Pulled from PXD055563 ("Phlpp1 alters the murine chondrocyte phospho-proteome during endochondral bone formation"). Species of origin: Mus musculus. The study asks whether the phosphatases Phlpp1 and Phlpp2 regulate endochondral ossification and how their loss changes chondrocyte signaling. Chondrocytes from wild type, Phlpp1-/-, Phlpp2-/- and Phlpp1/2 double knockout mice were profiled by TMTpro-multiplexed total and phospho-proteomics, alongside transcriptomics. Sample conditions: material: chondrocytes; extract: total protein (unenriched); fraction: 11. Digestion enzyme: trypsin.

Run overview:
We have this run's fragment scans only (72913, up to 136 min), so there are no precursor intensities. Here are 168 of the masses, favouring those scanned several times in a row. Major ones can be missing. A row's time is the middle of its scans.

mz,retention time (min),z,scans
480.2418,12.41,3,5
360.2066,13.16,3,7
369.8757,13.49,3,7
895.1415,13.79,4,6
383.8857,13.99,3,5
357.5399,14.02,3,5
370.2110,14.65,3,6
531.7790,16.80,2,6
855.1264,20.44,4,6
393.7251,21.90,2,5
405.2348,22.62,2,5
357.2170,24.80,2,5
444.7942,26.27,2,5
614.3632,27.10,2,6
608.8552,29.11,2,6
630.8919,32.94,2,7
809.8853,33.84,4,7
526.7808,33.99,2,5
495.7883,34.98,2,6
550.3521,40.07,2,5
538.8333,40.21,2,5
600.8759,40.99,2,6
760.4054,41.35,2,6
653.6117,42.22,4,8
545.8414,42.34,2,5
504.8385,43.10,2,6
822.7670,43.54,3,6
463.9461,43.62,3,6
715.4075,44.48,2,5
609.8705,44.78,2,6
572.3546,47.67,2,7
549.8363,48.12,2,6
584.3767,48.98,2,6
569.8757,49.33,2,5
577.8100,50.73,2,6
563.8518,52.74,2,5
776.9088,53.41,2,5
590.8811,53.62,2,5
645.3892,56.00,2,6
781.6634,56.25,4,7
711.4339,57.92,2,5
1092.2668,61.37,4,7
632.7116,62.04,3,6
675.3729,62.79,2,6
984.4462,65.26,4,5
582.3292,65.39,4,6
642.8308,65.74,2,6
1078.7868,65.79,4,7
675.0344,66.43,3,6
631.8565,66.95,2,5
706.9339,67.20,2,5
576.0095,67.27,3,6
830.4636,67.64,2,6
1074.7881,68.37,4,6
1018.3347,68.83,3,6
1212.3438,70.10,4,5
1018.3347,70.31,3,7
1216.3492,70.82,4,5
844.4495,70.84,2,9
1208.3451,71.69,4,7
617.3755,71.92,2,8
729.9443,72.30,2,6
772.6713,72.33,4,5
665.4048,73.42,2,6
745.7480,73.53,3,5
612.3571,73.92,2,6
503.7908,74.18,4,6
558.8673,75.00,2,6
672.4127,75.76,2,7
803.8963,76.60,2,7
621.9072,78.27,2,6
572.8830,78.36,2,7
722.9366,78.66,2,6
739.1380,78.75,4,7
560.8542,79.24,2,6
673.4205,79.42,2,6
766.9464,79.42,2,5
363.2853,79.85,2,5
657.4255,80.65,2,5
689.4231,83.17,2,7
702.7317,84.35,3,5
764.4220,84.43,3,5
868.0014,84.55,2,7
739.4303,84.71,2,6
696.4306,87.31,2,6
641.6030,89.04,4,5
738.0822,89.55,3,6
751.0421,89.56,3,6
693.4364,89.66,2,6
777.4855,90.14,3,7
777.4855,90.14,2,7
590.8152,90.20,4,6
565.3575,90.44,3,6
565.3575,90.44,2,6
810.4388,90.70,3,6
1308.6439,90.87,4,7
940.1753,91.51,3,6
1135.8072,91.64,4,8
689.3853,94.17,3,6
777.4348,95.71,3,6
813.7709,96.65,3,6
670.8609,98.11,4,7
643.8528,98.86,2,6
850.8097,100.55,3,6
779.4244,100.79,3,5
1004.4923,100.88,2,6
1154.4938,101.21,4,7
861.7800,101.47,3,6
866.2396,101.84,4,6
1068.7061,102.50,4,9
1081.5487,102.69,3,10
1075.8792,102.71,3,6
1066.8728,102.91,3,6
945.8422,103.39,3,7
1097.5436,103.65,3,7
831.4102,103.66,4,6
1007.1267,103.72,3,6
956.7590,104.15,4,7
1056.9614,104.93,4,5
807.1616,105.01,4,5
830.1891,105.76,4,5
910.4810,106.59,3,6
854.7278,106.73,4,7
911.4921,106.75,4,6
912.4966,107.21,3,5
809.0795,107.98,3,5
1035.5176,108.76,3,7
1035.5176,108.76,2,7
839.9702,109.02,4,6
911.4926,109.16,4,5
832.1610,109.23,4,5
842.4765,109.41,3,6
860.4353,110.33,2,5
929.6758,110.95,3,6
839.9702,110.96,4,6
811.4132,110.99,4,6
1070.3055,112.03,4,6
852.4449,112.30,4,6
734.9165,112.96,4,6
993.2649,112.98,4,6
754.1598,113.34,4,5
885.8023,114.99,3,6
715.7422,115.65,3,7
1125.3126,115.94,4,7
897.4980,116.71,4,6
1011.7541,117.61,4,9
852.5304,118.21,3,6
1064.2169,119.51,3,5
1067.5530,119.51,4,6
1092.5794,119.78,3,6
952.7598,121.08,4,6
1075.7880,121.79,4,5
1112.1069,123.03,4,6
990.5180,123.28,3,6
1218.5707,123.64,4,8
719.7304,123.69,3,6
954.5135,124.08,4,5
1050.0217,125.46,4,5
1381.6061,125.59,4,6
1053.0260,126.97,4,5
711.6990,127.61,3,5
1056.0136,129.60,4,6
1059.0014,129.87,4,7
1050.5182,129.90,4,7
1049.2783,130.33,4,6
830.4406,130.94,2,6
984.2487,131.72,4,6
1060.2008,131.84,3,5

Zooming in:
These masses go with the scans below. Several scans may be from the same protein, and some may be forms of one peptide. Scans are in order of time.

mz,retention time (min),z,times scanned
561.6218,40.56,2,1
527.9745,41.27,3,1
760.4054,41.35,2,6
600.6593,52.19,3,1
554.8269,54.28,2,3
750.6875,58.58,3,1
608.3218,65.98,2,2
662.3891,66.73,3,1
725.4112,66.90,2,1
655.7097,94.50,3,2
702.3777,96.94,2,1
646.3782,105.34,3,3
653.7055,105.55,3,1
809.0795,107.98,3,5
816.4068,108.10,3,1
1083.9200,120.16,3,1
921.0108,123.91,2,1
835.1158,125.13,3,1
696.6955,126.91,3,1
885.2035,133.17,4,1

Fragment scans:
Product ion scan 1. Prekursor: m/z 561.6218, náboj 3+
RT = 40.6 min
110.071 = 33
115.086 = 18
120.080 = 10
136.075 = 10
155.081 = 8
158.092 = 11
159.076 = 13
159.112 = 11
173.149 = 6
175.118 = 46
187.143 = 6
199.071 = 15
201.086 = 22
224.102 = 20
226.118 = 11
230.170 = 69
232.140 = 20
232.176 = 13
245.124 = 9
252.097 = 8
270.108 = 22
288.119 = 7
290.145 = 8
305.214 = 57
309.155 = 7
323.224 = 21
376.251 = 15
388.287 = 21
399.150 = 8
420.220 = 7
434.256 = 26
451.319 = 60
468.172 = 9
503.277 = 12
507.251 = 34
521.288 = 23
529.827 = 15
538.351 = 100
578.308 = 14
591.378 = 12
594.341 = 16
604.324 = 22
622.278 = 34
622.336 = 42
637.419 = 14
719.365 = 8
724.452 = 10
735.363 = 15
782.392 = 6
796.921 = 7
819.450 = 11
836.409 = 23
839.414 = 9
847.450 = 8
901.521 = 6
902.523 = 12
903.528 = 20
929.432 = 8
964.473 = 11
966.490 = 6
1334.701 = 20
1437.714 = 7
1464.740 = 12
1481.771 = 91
Call: (+304.21)-ESTPQTLDSSASR (confidence 0.99)
Protein: Proliferation marker protein Ki-67 (Mki67, E9PVX6)
Peaks accounted for: 175.118 y1 +R, 420.220 y4 +SAS, 507.251 y5 +S, 622.278 y6 +D, 735.363 y7 +L, 836.409 y8 +T, 964.473 y9 +Q, 434.256 b1 +(+304.21)-E, 521.288 b2 +S, 622.336 b3 +T, 847.450 b5 +PQ, 158.092 y1-NH3, 245.124 y2-NH3, 503.277 b2-H2O, 604.324 b3-H2O, 594.341 a3, 819.450 a5, 305.214 intact tag

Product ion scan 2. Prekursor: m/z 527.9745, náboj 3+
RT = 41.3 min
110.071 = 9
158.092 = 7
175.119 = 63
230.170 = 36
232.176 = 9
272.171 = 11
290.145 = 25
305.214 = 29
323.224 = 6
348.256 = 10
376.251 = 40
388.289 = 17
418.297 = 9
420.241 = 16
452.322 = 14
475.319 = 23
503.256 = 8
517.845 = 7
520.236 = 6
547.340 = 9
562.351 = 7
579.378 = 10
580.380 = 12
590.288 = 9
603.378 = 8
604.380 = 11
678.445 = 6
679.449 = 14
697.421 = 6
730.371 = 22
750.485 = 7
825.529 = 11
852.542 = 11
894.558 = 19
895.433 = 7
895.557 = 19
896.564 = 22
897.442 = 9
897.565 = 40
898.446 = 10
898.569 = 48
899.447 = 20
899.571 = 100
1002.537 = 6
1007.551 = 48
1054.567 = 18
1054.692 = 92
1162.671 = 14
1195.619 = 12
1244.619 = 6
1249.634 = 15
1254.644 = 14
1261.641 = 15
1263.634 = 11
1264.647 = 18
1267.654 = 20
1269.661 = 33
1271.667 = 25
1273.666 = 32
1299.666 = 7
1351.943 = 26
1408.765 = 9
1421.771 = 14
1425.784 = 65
Call: (+304.21)-DK(+304.21)PITEDR (confidence 0.90)
Protein: Proliferation marker protein Ki-67 (Mki67, E9PVX6)
Peaks accounted for: 175.119 y1 +R, 290.145 y2 +D, 520.236 y4 +TE, 730.371 y6 +PI, 1162.671 y7 +K(+304.21), 420.241 b1 +(+304.21)-D, 852.542 b2 +K(+304.21), 158.092 y1-NH3, 305.214 intact tag

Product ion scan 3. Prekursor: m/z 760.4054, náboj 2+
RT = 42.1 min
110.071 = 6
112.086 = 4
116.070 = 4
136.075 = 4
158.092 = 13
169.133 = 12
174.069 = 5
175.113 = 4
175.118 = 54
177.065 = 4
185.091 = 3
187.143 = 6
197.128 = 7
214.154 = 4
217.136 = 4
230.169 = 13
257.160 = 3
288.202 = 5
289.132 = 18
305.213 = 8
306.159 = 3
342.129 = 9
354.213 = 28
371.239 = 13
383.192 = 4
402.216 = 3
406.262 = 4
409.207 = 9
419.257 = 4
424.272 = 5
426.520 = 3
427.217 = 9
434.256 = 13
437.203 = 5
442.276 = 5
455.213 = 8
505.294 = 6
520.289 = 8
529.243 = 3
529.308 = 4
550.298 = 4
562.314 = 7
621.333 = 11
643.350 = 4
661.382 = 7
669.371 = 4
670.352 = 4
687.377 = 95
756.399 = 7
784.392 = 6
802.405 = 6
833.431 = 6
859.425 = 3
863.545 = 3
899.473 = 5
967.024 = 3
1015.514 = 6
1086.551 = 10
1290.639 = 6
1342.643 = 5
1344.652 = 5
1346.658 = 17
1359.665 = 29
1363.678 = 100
Call: (+304.21)-EAGVGN(+0.98)GTSAPVR (confidence 0.99)
Protein: m7GpppX diphosphatase (Dcps, Q9DAR7)
Peaks accounted for: 175.118 y1 +R, 371.239 y3 +PV, 442.276 y4 +A, 529.308 y5 +S, 687.377 y7 +GT, 802.405 y8 +N(+0.98), 859.425 y9 +G, 1015.514 y11 +GV, 1086.551 y12 +A, 434.256 b1 +(+304.21)-E, 505.294 b2 +A, 562.314 b3 +G, 661.382 b4 +V, 833.431 b6 +GN(+0.98), 158.092 y1-NH3, 257.160 y2-NH3, 354.213 y3-NH3, 669.371 y7-H2O, 670.352 y7-NH3, 784.392 y8-H2O, 406.262 a1, 169.133 internal PV-CO, 197.128 internal PV, 112.086 imm. R-NH3, 305.213 intact tag

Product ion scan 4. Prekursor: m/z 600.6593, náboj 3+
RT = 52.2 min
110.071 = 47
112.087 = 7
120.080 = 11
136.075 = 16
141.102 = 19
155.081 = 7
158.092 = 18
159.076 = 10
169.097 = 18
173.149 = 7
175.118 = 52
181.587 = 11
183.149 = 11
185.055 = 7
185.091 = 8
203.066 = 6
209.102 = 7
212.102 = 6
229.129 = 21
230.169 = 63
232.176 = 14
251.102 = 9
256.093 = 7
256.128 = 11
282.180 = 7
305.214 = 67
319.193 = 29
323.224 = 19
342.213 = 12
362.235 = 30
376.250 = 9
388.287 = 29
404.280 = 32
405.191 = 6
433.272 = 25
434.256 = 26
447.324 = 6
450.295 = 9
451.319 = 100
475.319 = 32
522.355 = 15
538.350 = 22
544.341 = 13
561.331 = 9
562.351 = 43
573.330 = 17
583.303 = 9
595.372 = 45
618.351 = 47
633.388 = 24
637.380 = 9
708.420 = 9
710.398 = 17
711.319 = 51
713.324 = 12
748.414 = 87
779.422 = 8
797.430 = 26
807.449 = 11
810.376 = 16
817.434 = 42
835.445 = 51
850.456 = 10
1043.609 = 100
Call: (+304.21)-GLSADSPASDGSK(+304.21) (confidence 0.99)
Protein: Proliferation marker protein Ki-67 (Mki67, E9PVX6)
Peaks accounted for: 451.319 y1 +K(+304.21), 538.350 y2 +S, 595.372 y3 +G, 710.398 y4 +D, 797.430 y5 +S, 362.235 b1 +(+304.21)-G, 475.319 b2 +L, 562.351 b3 +S, 633.388 b4 +A, 748.414 b5 +D, 835.445 b6 +S, 779.422 y5-H2O, 850.456 y6-H2O, 544.341 b3-H2O, 817.434 b6-H2O, 447.324 a2, 807.449 a6, 256.128 internal SPA, 305.214 intact tag

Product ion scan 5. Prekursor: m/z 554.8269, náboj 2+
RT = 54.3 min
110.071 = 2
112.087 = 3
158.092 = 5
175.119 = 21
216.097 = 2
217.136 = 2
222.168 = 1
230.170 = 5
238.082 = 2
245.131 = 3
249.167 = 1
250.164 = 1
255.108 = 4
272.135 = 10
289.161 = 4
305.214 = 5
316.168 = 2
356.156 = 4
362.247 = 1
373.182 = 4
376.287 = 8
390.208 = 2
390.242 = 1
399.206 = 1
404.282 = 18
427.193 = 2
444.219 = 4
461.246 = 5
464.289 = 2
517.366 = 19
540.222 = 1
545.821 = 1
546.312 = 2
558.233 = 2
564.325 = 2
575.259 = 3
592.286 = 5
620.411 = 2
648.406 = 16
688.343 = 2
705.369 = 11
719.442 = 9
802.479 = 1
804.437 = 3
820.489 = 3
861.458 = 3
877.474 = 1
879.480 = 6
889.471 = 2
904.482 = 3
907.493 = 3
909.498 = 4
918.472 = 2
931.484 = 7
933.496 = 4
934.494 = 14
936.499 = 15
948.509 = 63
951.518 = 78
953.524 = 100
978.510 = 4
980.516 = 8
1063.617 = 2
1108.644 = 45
Call: (+304.21)-VLMATNR (confidence 0.60) or (+304.21)-VIMATNR (confidence 0.35)
Protein: 26S proteasome regulatory subunit 7 (Psmc2, P46471) (or a close relative)
Peaks accounted for (best match): 175.119 y1 +R, 289.161 y2 +N, 390.208 y3 +T, 461.246 y4 +A, 592.286 y5 +M, 705.369 y6 +L, 404.282 b1 +(+304.21)-V, 517.366 b2 +L, 648.406 b3 +M, 719.442 b4 +A, 820.489 b5 +T, 158.092 y1-NH3, 272.135 y2-NH3, 373.182 y3-NH3, 444.219 y4-NH3, 575.259 y5-NH3, 688.343 y6-NH3, 802.479 b5-H2O, 376.287 a1, 620.411 a3, 545.821 precursor-H2O++, 546.312 precursor-NH3++, 1108.644 precursor, 316.168 internal LMA, 112.087 imm. R-NH3, 305.214 intact tag

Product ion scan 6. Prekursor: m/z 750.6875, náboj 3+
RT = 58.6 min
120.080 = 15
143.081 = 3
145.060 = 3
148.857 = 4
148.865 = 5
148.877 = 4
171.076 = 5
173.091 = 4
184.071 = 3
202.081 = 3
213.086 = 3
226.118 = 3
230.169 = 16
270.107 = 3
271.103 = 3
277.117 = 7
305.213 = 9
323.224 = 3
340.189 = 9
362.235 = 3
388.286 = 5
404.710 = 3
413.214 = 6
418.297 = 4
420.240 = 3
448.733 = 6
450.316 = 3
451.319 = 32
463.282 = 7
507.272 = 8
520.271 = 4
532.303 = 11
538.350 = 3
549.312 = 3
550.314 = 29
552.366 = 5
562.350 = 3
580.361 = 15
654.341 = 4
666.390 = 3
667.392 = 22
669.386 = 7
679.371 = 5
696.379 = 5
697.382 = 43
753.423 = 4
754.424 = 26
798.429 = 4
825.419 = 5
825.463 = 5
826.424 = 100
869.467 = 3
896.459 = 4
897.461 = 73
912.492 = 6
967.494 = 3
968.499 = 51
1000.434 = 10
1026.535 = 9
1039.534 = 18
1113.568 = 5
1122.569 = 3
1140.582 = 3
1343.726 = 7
Call: (+304.21)-DSFC(+57.02)ADPDGEGQDTK(+304.21) (confidence 0.90)
Protein: Proliferation marker protein Ki-67 (Mki67, E9PVX6)
Peaks accounted for: 451.319 y1 +K(+304.21), 552.366 y2 +T, 667.392 y3 +D, 420.240 b1 +(+304.21)-D, 507.272 b2 +S, 654.341 b3 +F, 1000.434 b6 +C(+57.02)AD, 120.080 imm. F, 305.213 intact tag

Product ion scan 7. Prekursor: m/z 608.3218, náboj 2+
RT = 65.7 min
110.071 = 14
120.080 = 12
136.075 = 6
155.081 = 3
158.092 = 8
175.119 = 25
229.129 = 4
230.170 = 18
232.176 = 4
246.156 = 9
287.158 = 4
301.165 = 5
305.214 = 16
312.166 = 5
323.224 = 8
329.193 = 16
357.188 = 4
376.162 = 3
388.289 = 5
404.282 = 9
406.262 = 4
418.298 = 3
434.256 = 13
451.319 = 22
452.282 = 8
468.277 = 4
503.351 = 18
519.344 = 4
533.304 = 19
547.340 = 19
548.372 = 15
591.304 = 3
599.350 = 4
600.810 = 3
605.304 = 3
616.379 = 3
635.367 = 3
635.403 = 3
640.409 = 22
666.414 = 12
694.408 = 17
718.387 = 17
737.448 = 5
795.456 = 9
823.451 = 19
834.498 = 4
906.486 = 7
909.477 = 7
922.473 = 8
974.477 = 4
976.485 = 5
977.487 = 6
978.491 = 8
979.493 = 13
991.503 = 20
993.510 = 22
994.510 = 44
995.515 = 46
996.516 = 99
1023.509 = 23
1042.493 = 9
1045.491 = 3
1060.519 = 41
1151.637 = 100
Call: (+304.21)-ELFEM(+15.99)AR (confidence 0.99)
Protein: 26S proteasome regulatory subunit 7 (Psmc2, P46471)
Peaks accounted for: 175.119 y1 +R, 246.156 y2 +A, 434.256 b1 +(+304.21)-E, 547.340 b2 +L, 694.408 b3 +F, 823.451 b4 +E, 158.092 y1-NH3, 229.129 y2-NH3, 329.193 y3-CH4SO, 376.162 y3-NH3, 605.304 y5-CH4SO, 718.387 y6-CH4SO, 906.486 b5-CH4SO, 1023.509 b6-H2O, 406.262 a1, 519.344 a2, 666.414 a3, 795.456 a4, 120.080 imm. F, 305.214 intact tag

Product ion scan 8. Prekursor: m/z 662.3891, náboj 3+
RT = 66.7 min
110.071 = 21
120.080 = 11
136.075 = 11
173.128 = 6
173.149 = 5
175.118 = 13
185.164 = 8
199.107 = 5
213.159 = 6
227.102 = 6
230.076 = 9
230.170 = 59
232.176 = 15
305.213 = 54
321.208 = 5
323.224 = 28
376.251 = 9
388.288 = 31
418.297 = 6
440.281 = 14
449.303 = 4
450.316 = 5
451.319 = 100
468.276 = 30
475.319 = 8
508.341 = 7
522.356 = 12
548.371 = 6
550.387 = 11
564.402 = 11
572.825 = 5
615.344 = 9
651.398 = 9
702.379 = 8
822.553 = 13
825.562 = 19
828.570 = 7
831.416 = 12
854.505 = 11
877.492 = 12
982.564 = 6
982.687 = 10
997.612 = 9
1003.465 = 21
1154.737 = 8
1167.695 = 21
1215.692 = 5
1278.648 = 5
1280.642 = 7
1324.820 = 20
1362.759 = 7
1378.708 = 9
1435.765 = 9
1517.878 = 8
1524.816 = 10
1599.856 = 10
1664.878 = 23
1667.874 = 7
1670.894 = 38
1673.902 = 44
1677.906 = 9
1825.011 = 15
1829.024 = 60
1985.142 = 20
Call: (+304.21)-YFSEGDK(+304.21)VK(+304.21) (confidence 0.99)
Protein: Inosine-5'-monophosphate dehydrogenase 1 (Impdh1, P50096)
Peaks accounted for: 451.319 y1 +K(+304.21), 550.387 y2 +V, 982.687 y3 +K(+304.21), 1154.737 y5 +GD, 1517.878 y8 +FSE, 468.276 b1 +(+304.21)-Y, 615.344 b2 +F, 702.379 b3 +S, 831.416 b4 +E, 1003.465 b6 +GD, 1435.765 b7 +K(+304.21), 440.281 a1, 1985.142 precursor, 120.080 imm. F, 136.075 imm. Y, 305.213 intact tag

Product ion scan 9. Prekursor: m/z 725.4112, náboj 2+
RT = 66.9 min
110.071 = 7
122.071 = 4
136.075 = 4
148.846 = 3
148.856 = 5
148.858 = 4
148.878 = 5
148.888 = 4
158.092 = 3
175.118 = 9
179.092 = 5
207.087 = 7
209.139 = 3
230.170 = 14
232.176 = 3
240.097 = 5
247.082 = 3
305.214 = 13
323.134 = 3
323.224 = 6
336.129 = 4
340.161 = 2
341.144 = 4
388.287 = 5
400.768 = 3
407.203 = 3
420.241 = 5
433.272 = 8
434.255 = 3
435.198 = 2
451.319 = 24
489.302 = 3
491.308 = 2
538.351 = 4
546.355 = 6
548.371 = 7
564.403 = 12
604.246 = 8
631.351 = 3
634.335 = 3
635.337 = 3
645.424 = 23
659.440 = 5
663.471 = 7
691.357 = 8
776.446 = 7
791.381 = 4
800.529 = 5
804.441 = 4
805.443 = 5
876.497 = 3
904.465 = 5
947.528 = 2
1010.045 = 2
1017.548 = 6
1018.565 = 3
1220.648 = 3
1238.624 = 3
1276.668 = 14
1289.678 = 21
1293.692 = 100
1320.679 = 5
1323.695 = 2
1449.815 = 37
Call: (+304.21)-QLLC(+57.02)GAAVGTR (confidence 0.90)
Protein: Inosine-5'-monophosphate dehydrogenase 1 (Impdh1, P50096)
Peaks accounted for: 175.118 y1 +R, 631.351 y7, 791.381 y8 +C(+57.02), 904.465 y9 +L, 1017.548 y10 +L, 433.272 b1 +(+304.21)-Q, 546.355 b2 +L, 659.440 b3 +L, 876.497 b5 +C(+57.02)G, 947.528 b6 +A, 1018.565 b7 +A, 158.092 y1-NH3, 1449.815 precursor, 305.214 intact tag

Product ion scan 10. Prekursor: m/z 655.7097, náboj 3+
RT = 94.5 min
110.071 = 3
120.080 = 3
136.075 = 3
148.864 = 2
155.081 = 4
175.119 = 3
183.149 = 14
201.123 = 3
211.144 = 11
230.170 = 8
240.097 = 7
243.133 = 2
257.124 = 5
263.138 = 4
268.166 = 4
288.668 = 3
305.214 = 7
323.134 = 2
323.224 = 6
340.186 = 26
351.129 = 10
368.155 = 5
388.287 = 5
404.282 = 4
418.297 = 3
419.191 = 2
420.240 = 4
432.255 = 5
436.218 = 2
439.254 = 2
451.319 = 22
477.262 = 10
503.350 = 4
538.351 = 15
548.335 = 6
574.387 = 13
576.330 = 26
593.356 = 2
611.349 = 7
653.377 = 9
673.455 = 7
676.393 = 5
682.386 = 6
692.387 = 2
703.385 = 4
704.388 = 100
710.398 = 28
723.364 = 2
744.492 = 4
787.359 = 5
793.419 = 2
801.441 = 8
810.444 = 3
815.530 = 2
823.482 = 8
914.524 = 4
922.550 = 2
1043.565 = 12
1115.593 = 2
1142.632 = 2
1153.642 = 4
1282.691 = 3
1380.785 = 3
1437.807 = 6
Call: (+304.21)-DGVQPLEVLGDSK(+304.21) (confidence 0.99)
Protein: Proliferation marker protein Ki-67 (Mki67, E9PVX6)
Peaks accounted for: 451.319 y1 +K(+304.21), 538.351 y2 +S, 653.377 y3 +D, 710.398 y4 +G, 823.482 y5 +L, 922.550 y6 +V, 420.240 b1 +(+304.21)-D, 477.262 b2 +G, 576.330 b3 +V, 704.388 b4 +Q, 801.441 b5 +P, 914.524 b6 +L, 1043.565 b7 +E, 1142.632 b8 +V, 692.387 y4-H2O, 548.335 a3, 676.393 a4, 183.149 internal PL-CO, 211.144 internal PL, 243.133 internal LE, 340.186 internal PLE, 439.254 internal PLEV, 305.214 intact tag

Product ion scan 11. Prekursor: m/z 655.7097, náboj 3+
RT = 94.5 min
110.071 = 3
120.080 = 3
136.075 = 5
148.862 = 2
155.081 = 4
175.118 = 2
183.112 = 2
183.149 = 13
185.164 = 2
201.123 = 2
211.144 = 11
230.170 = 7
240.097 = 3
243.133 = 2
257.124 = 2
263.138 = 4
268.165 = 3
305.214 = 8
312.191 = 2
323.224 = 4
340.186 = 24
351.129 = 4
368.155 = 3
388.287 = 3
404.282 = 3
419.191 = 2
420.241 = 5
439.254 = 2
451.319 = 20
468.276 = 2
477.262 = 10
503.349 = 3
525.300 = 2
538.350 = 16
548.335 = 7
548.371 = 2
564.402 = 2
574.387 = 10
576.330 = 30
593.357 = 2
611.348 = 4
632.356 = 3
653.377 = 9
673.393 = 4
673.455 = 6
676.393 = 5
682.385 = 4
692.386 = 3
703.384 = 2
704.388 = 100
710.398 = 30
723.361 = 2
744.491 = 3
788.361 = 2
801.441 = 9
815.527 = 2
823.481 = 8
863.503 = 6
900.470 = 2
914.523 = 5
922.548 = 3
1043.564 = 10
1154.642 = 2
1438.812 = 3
Same precursor as scan 10 and at about the same time. The peaks in common include scan 10's b6, b7, y1, y2, y3, y4, y5 and y6.
Call: (+304.21)-DGVQPLEVLGDSK(+304.21) (confidence 0.99)
Protein: Proliferation marker protein Ki-67 (Mki67, E9PVX6)
Peaks accounted for: 451.319 y1 +K(+304.21), 538.350 y2 +S, 653.377 y3 +D, 710.398 y4 +G, 823.481 y5 +L, 922.548 y6 +V, 420.241 b1 +(+304.21)-D, 477.262 b2 +G, 576.330 b3 +V, 704.388 b4 +Q, 801.441 b5 +P, 914.523 b6 +L, 1043.564 b7 +E, 692.386 y4-H2O, 548.335 a3, 676.393 a4, 183.149 internal PL-CO, 211.144 internal PL, 243.133 internal LE, 340.186 internal PLE, 439.254 internal PLEV, 305.214 intact tag

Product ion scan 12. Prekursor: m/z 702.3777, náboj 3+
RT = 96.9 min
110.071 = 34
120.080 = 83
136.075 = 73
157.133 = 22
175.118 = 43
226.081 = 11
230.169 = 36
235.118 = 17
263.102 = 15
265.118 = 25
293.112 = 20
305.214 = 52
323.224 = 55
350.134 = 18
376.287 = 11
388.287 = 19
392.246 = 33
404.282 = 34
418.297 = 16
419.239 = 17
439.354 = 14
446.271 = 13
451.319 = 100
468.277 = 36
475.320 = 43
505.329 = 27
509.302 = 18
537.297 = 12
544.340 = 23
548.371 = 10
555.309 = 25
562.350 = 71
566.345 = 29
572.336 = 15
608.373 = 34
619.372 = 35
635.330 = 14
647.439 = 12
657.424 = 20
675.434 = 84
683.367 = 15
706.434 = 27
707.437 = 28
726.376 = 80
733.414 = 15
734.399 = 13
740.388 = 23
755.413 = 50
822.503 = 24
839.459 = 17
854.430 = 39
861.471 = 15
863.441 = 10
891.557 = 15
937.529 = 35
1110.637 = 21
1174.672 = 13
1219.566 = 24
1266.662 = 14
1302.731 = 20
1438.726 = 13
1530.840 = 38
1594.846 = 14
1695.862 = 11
Call: (+304.21)-VASLFDSNQIC(+57.02)DK(+304.21) (confidence 0.99)
Protein: EPM2A-interacting protein 1 (Epm2aip1, Q8VEH5)
Peaks accounted for: 451.319 y1 +K(+304.21), 566.345 y2 +D, 726.376 y3 +C(+57.02), 839.459 y4 +I, 404.282 b1 +(+304.21)-V, 475.320 b2 +A, 562.350 b3 +S, 675.434 b4 +L, 822.503 b5 +F, 937.529 b6 +D, 1266.662 b9 +SNQ, 544.340 b3-H2O, 657.424 b4-H2O, 376.287 a1, 647.439 a4, 350.134 internal FDS, 120.080 imm. F, 305.214 intact tag

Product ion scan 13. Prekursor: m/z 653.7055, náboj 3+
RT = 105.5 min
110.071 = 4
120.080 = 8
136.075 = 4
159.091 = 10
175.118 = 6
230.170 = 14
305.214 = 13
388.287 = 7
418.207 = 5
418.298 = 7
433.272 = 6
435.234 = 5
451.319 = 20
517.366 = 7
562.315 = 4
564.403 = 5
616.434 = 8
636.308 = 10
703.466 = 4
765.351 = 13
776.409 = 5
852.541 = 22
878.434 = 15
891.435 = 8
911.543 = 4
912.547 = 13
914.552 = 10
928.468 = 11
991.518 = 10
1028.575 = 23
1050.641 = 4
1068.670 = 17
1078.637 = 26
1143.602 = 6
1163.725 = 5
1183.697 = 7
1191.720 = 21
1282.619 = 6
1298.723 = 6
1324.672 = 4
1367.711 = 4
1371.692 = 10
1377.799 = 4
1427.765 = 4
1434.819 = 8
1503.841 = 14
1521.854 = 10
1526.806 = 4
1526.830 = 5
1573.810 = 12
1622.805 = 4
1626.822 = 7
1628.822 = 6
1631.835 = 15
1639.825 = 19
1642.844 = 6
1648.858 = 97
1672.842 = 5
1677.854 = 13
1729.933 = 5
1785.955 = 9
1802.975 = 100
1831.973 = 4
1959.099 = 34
Call: unknown

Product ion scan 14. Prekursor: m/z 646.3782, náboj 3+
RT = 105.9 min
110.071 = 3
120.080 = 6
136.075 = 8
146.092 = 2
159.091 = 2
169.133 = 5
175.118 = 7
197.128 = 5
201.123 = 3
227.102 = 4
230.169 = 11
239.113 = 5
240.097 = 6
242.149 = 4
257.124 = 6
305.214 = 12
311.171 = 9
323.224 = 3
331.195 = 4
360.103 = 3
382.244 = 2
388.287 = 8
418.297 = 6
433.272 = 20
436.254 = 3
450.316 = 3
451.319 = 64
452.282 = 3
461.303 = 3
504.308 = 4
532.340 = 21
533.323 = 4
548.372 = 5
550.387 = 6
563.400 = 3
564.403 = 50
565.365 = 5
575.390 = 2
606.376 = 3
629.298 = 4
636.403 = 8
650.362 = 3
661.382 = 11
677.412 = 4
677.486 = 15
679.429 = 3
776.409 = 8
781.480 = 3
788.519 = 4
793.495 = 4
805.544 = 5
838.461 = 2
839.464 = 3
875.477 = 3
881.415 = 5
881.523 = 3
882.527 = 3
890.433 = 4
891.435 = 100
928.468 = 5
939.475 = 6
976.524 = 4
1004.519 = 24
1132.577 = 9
Call: (+304.21)-QVEDDIQQLLK(+304.21) (confidence 0.99)
Protein: 26S proteasome regulatory subunit 7 (Psmc2, P46471)
Peaks accounted for: 451.319 y1 +K(+304.21), 564.403 y2 +L, 677.486 y3 +L, 805.544 y4 +Q, 433.272 b1 +(+304.21)-Q, 532.340 b2 +V, 661.382 b3 +E, 776.409 b4 +D, 891.435 b5 +D, 1004.519 b6 +I, 1132.577 b7 +Q, 788.519 y4-NH3, 976.524 a6, 242.149 internal IQ, 257.124 internal QQ, 360.103 internal EDD, 305.214 intact tag

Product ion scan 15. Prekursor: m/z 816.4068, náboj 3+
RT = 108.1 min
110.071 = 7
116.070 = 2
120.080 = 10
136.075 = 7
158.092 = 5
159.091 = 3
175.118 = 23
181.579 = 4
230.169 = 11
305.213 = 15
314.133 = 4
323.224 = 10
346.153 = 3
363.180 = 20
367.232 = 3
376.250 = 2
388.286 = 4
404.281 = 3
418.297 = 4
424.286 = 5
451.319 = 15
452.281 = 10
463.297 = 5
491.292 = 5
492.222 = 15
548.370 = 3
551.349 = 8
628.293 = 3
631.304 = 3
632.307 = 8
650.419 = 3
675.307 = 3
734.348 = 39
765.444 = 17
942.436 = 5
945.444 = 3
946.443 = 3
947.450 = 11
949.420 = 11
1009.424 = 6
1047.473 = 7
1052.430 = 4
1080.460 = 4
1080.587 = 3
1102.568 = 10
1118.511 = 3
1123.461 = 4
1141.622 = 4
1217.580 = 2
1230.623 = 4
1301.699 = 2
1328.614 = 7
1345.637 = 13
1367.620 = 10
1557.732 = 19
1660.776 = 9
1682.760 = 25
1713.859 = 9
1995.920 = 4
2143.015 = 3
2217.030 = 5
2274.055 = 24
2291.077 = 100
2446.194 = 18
Call: (+304.21)-FVVDLSDQVAPTDIEEGMR and a sodium ion in place of a proton (+21.982 Da), position not fixed by the fragments (confidence 0.90)
Protein: 26S proteasome regulatory subunit 7 (Psmc2, P46471)
Peaks accounted for: 175.118 y1 +R, 363.180 y3 +GM, 492.222 y4 +E, 734.348 y6 +IE, 1047.473 y9 +PTD, 1118.511 y10 +A, 1217.580 y11 +V, 1345.637 y12 +Q, 1682.760 y15 +LSD(+21.98), 1995.920 y18 +VVD, 452.281 b1 +(+304.21)-F, 551.349 b2 +V, 650.419 b3 +V, 765.444 b4 +D, 1102.568 b7 +LSD(+21.98), 1230.623 b8 +Q, 1713.859 b13, 158.092 y1-NH3, 346.153 y3-NH3, 1328.614 y12-NH3, 424.286 a1, 314.133 internal PTD, 120.080 imm. F, 305.213 intact tag

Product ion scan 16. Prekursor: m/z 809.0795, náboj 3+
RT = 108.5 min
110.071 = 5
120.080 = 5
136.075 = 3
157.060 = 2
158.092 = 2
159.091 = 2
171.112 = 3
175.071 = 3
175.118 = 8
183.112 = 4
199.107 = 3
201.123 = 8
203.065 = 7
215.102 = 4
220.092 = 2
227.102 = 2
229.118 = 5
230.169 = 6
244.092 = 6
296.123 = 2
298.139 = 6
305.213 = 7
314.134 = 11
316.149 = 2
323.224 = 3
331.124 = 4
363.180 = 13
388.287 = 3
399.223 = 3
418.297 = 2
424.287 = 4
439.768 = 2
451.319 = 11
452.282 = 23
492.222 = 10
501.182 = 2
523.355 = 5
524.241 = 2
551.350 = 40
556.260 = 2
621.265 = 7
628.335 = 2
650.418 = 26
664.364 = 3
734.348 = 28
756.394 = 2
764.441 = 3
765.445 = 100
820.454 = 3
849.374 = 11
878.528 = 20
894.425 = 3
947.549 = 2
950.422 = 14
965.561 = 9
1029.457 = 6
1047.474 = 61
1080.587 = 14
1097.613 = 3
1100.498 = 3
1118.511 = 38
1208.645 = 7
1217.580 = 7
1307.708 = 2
Compared with scan 15, the neutral mass is about 21.98 Da lighter. Recurring here: scan 15's b4, y1, y3, y4, y6, y9, y10 and y11. Shifted by that mass: scan 15's b7 to 1080.587, b8 to 1208.645.
Call: (+304.21)-FVVDLSDQVAPTDIEEGMR (confidence 0.99)
Protein: 26S proteasome regulatory subunit 7 (Psmc2, P46471)
Peaks accounted for: 175.118 y1 +R, 363.180 y3 +GM, 492.222 y4 +E, 621.265 y5 +E, 734.348 y6 +I, 849.374 y7 +D, 950.422 y8 +T, 1047.474 y9 +P, 524.241 y9++, 1118.511 y10 +A, 1217.580 y11 +V, 452.282 b1 +(+304.21)-F, 551.350 b2 +V, 650.418 b3 +V, 765.445 b4 +D, 878.528 b5 +L, 965.561 b6 +S, 1080.587 b7 +D, 1208.645 b8 +Q, 1307.708 b9 +V, 158.092 y1-NH3, 1029.457 y9-H2O, 1100.498 y10-H2O, 947.549 b6-H2O, 424.287 a1, 523.355 a2, 171.112 internal VA, 175.071 internal SD-CO, 183.112 internal LS-H2O, 199.107 internal PT, 201.123 internal LS, 203.065 internal SD, 215.102 internal VD, 229.118 internal DL, 244.092 internal DQ, 296.123 internal PTD-H2O, 298.139 internal DLS-H2O, 314.134 internal PTD, 316.149 internal DLS, 331.124 internal SDQ, 556.260 internal PTDIE, 120.080 imm. F, 305.213 intact tag

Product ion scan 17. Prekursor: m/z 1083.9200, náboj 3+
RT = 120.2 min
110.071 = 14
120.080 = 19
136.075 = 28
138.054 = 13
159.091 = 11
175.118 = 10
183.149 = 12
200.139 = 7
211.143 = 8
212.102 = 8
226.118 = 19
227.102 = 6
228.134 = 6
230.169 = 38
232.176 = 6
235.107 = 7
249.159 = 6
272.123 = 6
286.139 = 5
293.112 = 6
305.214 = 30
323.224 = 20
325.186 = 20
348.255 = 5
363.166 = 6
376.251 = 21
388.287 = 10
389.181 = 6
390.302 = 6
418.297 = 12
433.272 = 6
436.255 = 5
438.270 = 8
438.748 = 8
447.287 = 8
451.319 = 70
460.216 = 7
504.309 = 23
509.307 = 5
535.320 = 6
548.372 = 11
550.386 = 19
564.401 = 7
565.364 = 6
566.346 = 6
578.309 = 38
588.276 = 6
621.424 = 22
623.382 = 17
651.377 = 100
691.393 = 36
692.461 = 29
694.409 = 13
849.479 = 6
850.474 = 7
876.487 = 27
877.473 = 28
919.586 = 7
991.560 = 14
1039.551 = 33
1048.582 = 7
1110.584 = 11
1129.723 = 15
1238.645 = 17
Call: (+304.21)-AAGFPQYAQLYEDSQFPINIAAVK(+304.21) (confidence 0.99)
Protein: StAR-related lipid transfer protein 13 (Stard13, Q923Q2)
Peaks accounted for: 451.319 y1 +K(+304.21), 550.386 y2 +V, 621.424 y3 +A, 692.461 y4 +A, 919.586 y6 +NI, 1129.723 y8 +PI, 565.364 y8++, 376.251 b1 +(+304.21)-A, 447.287 b2 +A, 504.309 b3 +G, 651.377 b4 +F, 876.487 b6 +PQ, 1039.551 b7 +Y, 1110.584 b8 +A, 1238.645 b9 +Q, 694.409 y10-NH3++, 348.255 a1, 623.382 a4, 183.149 internal PI-CO, 200.139 internal IN-CO, 211.143 internal PI, 226.118 internal PQ, 228.134 internal IN, 235.107 internal YA, 293.112 internal YE, 325.186 internal PIN, 363.166 internal QYA, 389.181 internal PQY, 438.270 internal PINI, 460.216 internal PQYA, 509.307 internal PINIA, 588.276 internal PQYAQ, 120.080 imm. F, 136.075 imm. Y, 305.214 intact tag

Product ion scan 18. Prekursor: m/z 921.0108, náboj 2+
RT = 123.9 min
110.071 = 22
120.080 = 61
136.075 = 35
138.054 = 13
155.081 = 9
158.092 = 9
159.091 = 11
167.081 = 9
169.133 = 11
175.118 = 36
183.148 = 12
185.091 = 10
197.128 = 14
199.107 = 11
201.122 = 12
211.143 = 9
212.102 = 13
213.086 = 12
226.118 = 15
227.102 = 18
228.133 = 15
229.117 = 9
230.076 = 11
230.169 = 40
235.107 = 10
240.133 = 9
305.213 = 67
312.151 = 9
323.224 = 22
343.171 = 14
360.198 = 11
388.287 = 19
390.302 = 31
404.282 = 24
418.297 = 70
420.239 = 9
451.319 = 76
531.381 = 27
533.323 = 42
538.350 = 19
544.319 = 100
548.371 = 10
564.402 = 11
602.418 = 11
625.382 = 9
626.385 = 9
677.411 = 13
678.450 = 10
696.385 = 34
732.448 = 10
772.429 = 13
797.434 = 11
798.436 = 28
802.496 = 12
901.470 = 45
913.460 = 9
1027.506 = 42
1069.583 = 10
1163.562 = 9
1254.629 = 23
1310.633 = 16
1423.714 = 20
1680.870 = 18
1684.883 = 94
Call: (+304.21)-LIFFDEIDAIGGAR (confidence 0.99)
Protein: 26S proteasome regulatory subunit 7 (Psmc2, P46471)
Peaks accounted for: 175.118 y1 +R, 360.198 y4 +GGA, 544.319 y6 +AI, 772.429 y8 +ID, 901.470 y9 +E, 1163.562 y11 +FD, 1310.633 y12 +F, 1423.714 y13 +I, 418.297 b1 +(+304.21)-L, 531.381 b2 +I, 678.450 b3 +F, 1069.583 b6 +FDE, 158.092 y1-NH3, 343.171 y4-NH3, 390.302 a1, 228.133 internal IGG, 120.080 imm. F, 305.213 intact tag

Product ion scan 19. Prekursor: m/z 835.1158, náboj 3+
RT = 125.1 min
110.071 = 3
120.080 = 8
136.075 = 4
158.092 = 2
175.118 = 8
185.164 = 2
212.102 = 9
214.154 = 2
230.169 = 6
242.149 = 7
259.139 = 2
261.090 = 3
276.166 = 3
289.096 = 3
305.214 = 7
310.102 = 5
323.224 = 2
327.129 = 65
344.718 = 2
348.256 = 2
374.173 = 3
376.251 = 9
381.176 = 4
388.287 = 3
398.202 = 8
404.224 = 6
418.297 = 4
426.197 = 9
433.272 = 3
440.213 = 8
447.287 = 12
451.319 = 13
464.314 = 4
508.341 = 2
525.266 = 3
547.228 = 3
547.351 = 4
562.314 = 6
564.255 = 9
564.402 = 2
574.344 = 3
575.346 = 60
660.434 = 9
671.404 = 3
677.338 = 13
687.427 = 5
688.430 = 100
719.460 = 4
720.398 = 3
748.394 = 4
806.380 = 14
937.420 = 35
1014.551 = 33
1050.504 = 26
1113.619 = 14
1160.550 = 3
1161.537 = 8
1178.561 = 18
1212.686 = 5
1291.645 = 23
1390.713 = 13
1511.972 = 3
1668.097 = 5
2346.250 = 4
Call: (+304.21)-AAQLPNDVVLQIMELC(+57.02)GATR (confidence 0.99)
Protein: RalBP1-associated Eps domain-containing protein 1 (Reps1, O54916)
Peaks accounted for: 175.118 y1 +R, 276.166 y2 +T, 404.224 y4 +GA, 564.255 y5 +C(+57.02), 677.338 y6 +L, 806.380 y7 +E, 937.420 y8 +M, 1050.504 y9 +I, 1178.561 y10 +Q, 1291.645 y11 +L, 1390.713 y12 +V, 376.251 b1 +(+304.21)-A, 447.287 b2 +A, 575.346 b3 +Q, 688.430 b4 +L, 1014.551 b7 +PND, 1113.619 b8 +V, 1212.686 b9 +V, 158.092 y1-NH3, 259.139 y2-NH3, 547.228 y5-NH3, 1160.550 y10-H2O, 1161.537 y10-NH3, 671.404 b4-NH3, 348.256 a1, 547.351 a3, 660.434 a4, 212.102 internal PN, 214.154 internal QL-CO, 242.149 internal QL, 261.090 internal ME, 289.096 internal C(+57.02)GA, 327.129 internal PND, 374.173 internal IME, 426.197 internal PNDV, 440.213 internal LPND, 525.266 internal PNDVV, 305.214 intact tag

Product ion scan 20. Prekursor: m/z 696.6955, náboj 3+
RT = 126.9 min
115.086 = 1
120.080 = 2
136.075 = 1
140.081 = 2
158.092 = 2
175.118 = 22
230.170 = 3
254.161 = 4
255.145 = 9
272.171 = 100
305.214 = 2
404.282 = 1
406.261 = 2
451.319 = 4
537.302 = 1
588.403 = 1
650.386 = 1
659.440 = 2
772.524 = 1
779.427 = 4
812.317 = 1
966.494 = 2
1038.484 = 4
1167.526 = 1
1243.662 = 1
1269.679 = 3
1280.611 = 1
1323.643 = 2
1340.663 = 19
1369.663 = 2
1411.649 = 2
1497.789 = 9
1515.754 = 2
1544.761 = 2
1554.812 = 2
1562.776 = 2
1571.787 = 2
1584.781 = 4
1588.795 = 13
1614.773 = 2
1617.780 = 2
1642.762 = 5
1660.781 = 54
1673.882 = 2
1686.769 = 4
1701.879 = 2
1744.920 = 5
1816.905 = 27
Call: (+304.21)-TMLELINQLDGFDPR + a sodium ion in place of a proton (+21.982 Da) (site open) (confidence 0.90)
Protein: 26S proteasome regulatory subunit 7 (Psmc2, P46471)
Peaks accounted for: 175.118 y1 +R, 272.171 y2 +P, 406.261 b1 +(+304.21)-T, 537.302 b2 +M, 650.386 b3 +L, 779.427 b4 +E, 1497.789 b10, 1554.812 b11 +G, 1701.879 b12 +F, 1816.905 b13 +D, 158.092 y1-NH3, 254.161 y2-H2O, 255.145 y2-NH3, 1673.882 a12, 120.080 imm. F, 305.214 intact tag

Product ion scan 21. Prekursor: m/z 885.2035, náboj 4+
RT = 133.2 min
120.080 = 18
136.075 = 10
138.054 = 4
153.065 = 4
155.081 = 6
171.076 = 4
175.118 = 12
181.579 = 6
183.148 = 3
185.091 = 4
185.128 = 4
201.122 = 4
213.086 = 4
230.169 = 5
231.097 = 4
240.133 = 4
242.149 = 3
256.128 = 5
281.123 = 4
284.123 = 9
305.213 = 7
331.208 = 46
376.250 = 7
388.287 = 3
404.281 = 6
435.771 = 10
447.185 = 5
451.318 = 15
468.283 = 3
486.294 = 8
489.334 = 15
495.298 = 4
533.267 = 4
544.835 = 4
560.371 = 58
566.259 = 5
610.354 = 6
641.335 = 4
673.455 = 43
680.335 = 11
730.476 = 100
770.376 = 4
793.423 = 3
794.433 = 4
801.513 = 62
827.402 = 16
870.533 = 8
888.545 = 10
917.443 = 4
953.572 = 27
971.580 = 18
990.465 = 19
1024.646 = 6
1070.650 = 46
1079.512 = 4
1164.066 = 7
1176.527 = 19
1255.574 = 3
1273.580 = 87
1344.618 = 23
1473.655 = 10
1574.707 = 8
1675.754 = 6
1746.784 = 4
Call: (+304.21)-ALALGASTVMMGSLLAATTEAPGEYFFSDGVR (confidence 0.99)
Protein: Inosine-5'-monophosphate dehydrogenase 1 (Impdh1, P50096)
Peaks accounted for: 175.118 y1 +R, 331.208 y3 +GV, 533.267 y5 +SD, 680.335 y6 +F, 827.402 y7 +F, 990.465 y8 +Y, 1176.527 y10 +GE, 1273.580 y11 +P, 1344.618 y12 +A, 1473.655 y13 +E, 1574.707 y14 +T, 1675.754 y15 +T, 1746.784 y16 +A, 376.250 b1 +(+304.21)-A, 489.334 b2 +L, 560.371 b3 +A, 673.455 b4 +L, 730.476 b5 +G, 801.513 b6 +A, 888.545 b7 +S, 1255.574 y11-H2O, 870.533 b7-H2O, 971.580 b8-H2O, 1070.650 b9-H2O, 155.081 internal PG, 185.128 internal LA, 201.122 internal TV, 213.086 internal TE-H2O, 231.097 internal TE, 242.149 internal ALG, 284.123 internal PGE, 447.185 internal PGEY, 120.080 imm. F, 136.075 imm. Y, 305.213 intact tag

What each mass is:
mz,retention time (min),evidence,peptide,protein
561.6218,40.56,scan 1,(+304.21)-ESTPQTLDSSASR,Mki67
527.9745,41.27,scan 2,(+304.21)-DK(+304.21)PITEDR,Mki67
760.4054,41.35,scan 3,(+304.21)-EAGVGN(+0.98)GTSAPVR,Dcps
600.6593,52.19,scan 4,(+304.21)-GLSADSPASDGSK(+304.21),Mki67
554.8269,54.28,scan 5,(+304.21)-VLMATNR (I or L uncertain),Psmc2 (or a close relative)
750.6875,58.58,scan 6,(+304.21)-DSFC(+57.02)ADPDGEGQDTK(+304.21),Mki67
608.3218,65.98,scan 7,(+304.21)-ELFEM(+15.99)AR,Psmc2
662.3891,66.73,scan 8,(+304.21)-YFSEGDK(+304.21)VK(+304.21),Impdh1
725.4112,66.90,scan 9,(+304.21)-QLLC(+57.02)GAAVGTR,Impdh1
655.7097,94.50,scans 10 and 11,(+304.21)-DGVQPLEVLGDSK(+304.21),Mki67
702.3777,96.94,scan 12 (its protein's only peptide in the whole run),(+304.21)-VASLFDSNQIC(+57.02)DK(+304.21),Epm2aip1 (rests on one peptide)
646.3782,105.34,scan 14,(+304.21)-QVEDDIQQLLK(+304.21),Psmc2
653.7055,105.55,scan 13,not assigned,-
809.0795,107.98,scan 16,(+304.21)-FVVDLSDQVAPTDIEEGMR,Psmc2
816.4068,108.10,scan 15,"(+304.21)-FVVDLSDQVAPTDIEEGMR and a sodium ion in place of a proton (+21.982 Da), position not fixed by the fragments",Psmc2
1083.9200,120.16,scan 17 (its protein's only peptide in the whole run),(+304.21)-AAGFPQYAQLYEDSQFPINIAAVK(+304.21),Stard13 (rests on one peptide)
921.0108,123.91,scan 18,(+304.21)-LIFFDEIDAIGGAR,Psmc2
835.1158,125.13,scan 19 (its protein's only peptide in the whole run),(+304.21)-AAQLPNDVVLQIMELC(+57.02)GATR,Reps1 (rests on one peptide)
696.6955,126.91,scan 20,"(+304.21)-TMLELINQLDGFDPR and a sodium ion in place of a proton (+21.982 Da), position not fixed by the fragments",Psmc2
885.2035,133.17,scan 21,(+304.21)-ALALGASTVMMGSLLAATTEAPGEYFFSDGVR,Impdh1

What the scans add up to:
- Scans 1, 2, 4, 6, 10 and 11: 5 peptides of Proliferation marker protein Ki-67 (Mki67, E9PVX6). These scans cover residues 127-141, 157-169, 986-993, 1764-1776 and 2853-2865 of its 3177 residues.
- Scans 5, 7, 14, 15, 16, 18 and 20: 6 peptides of 26S proteasome regulatory subunit 7 (Psmc2, P46471). These scans cover residues 47-57, 121-139, 259-265, 271-284, 298-312 and 317-323 of its 433 residues. 1 of the peptides could also come from a close relative.
- Scans 8, 9 and 21: 3 peptides of Inosine-5'-monophosphate dehydrogenase 1 (Impdh1, P50096). These scans cover residues 243-253, 376-407 and 430-438 of its 514 residues.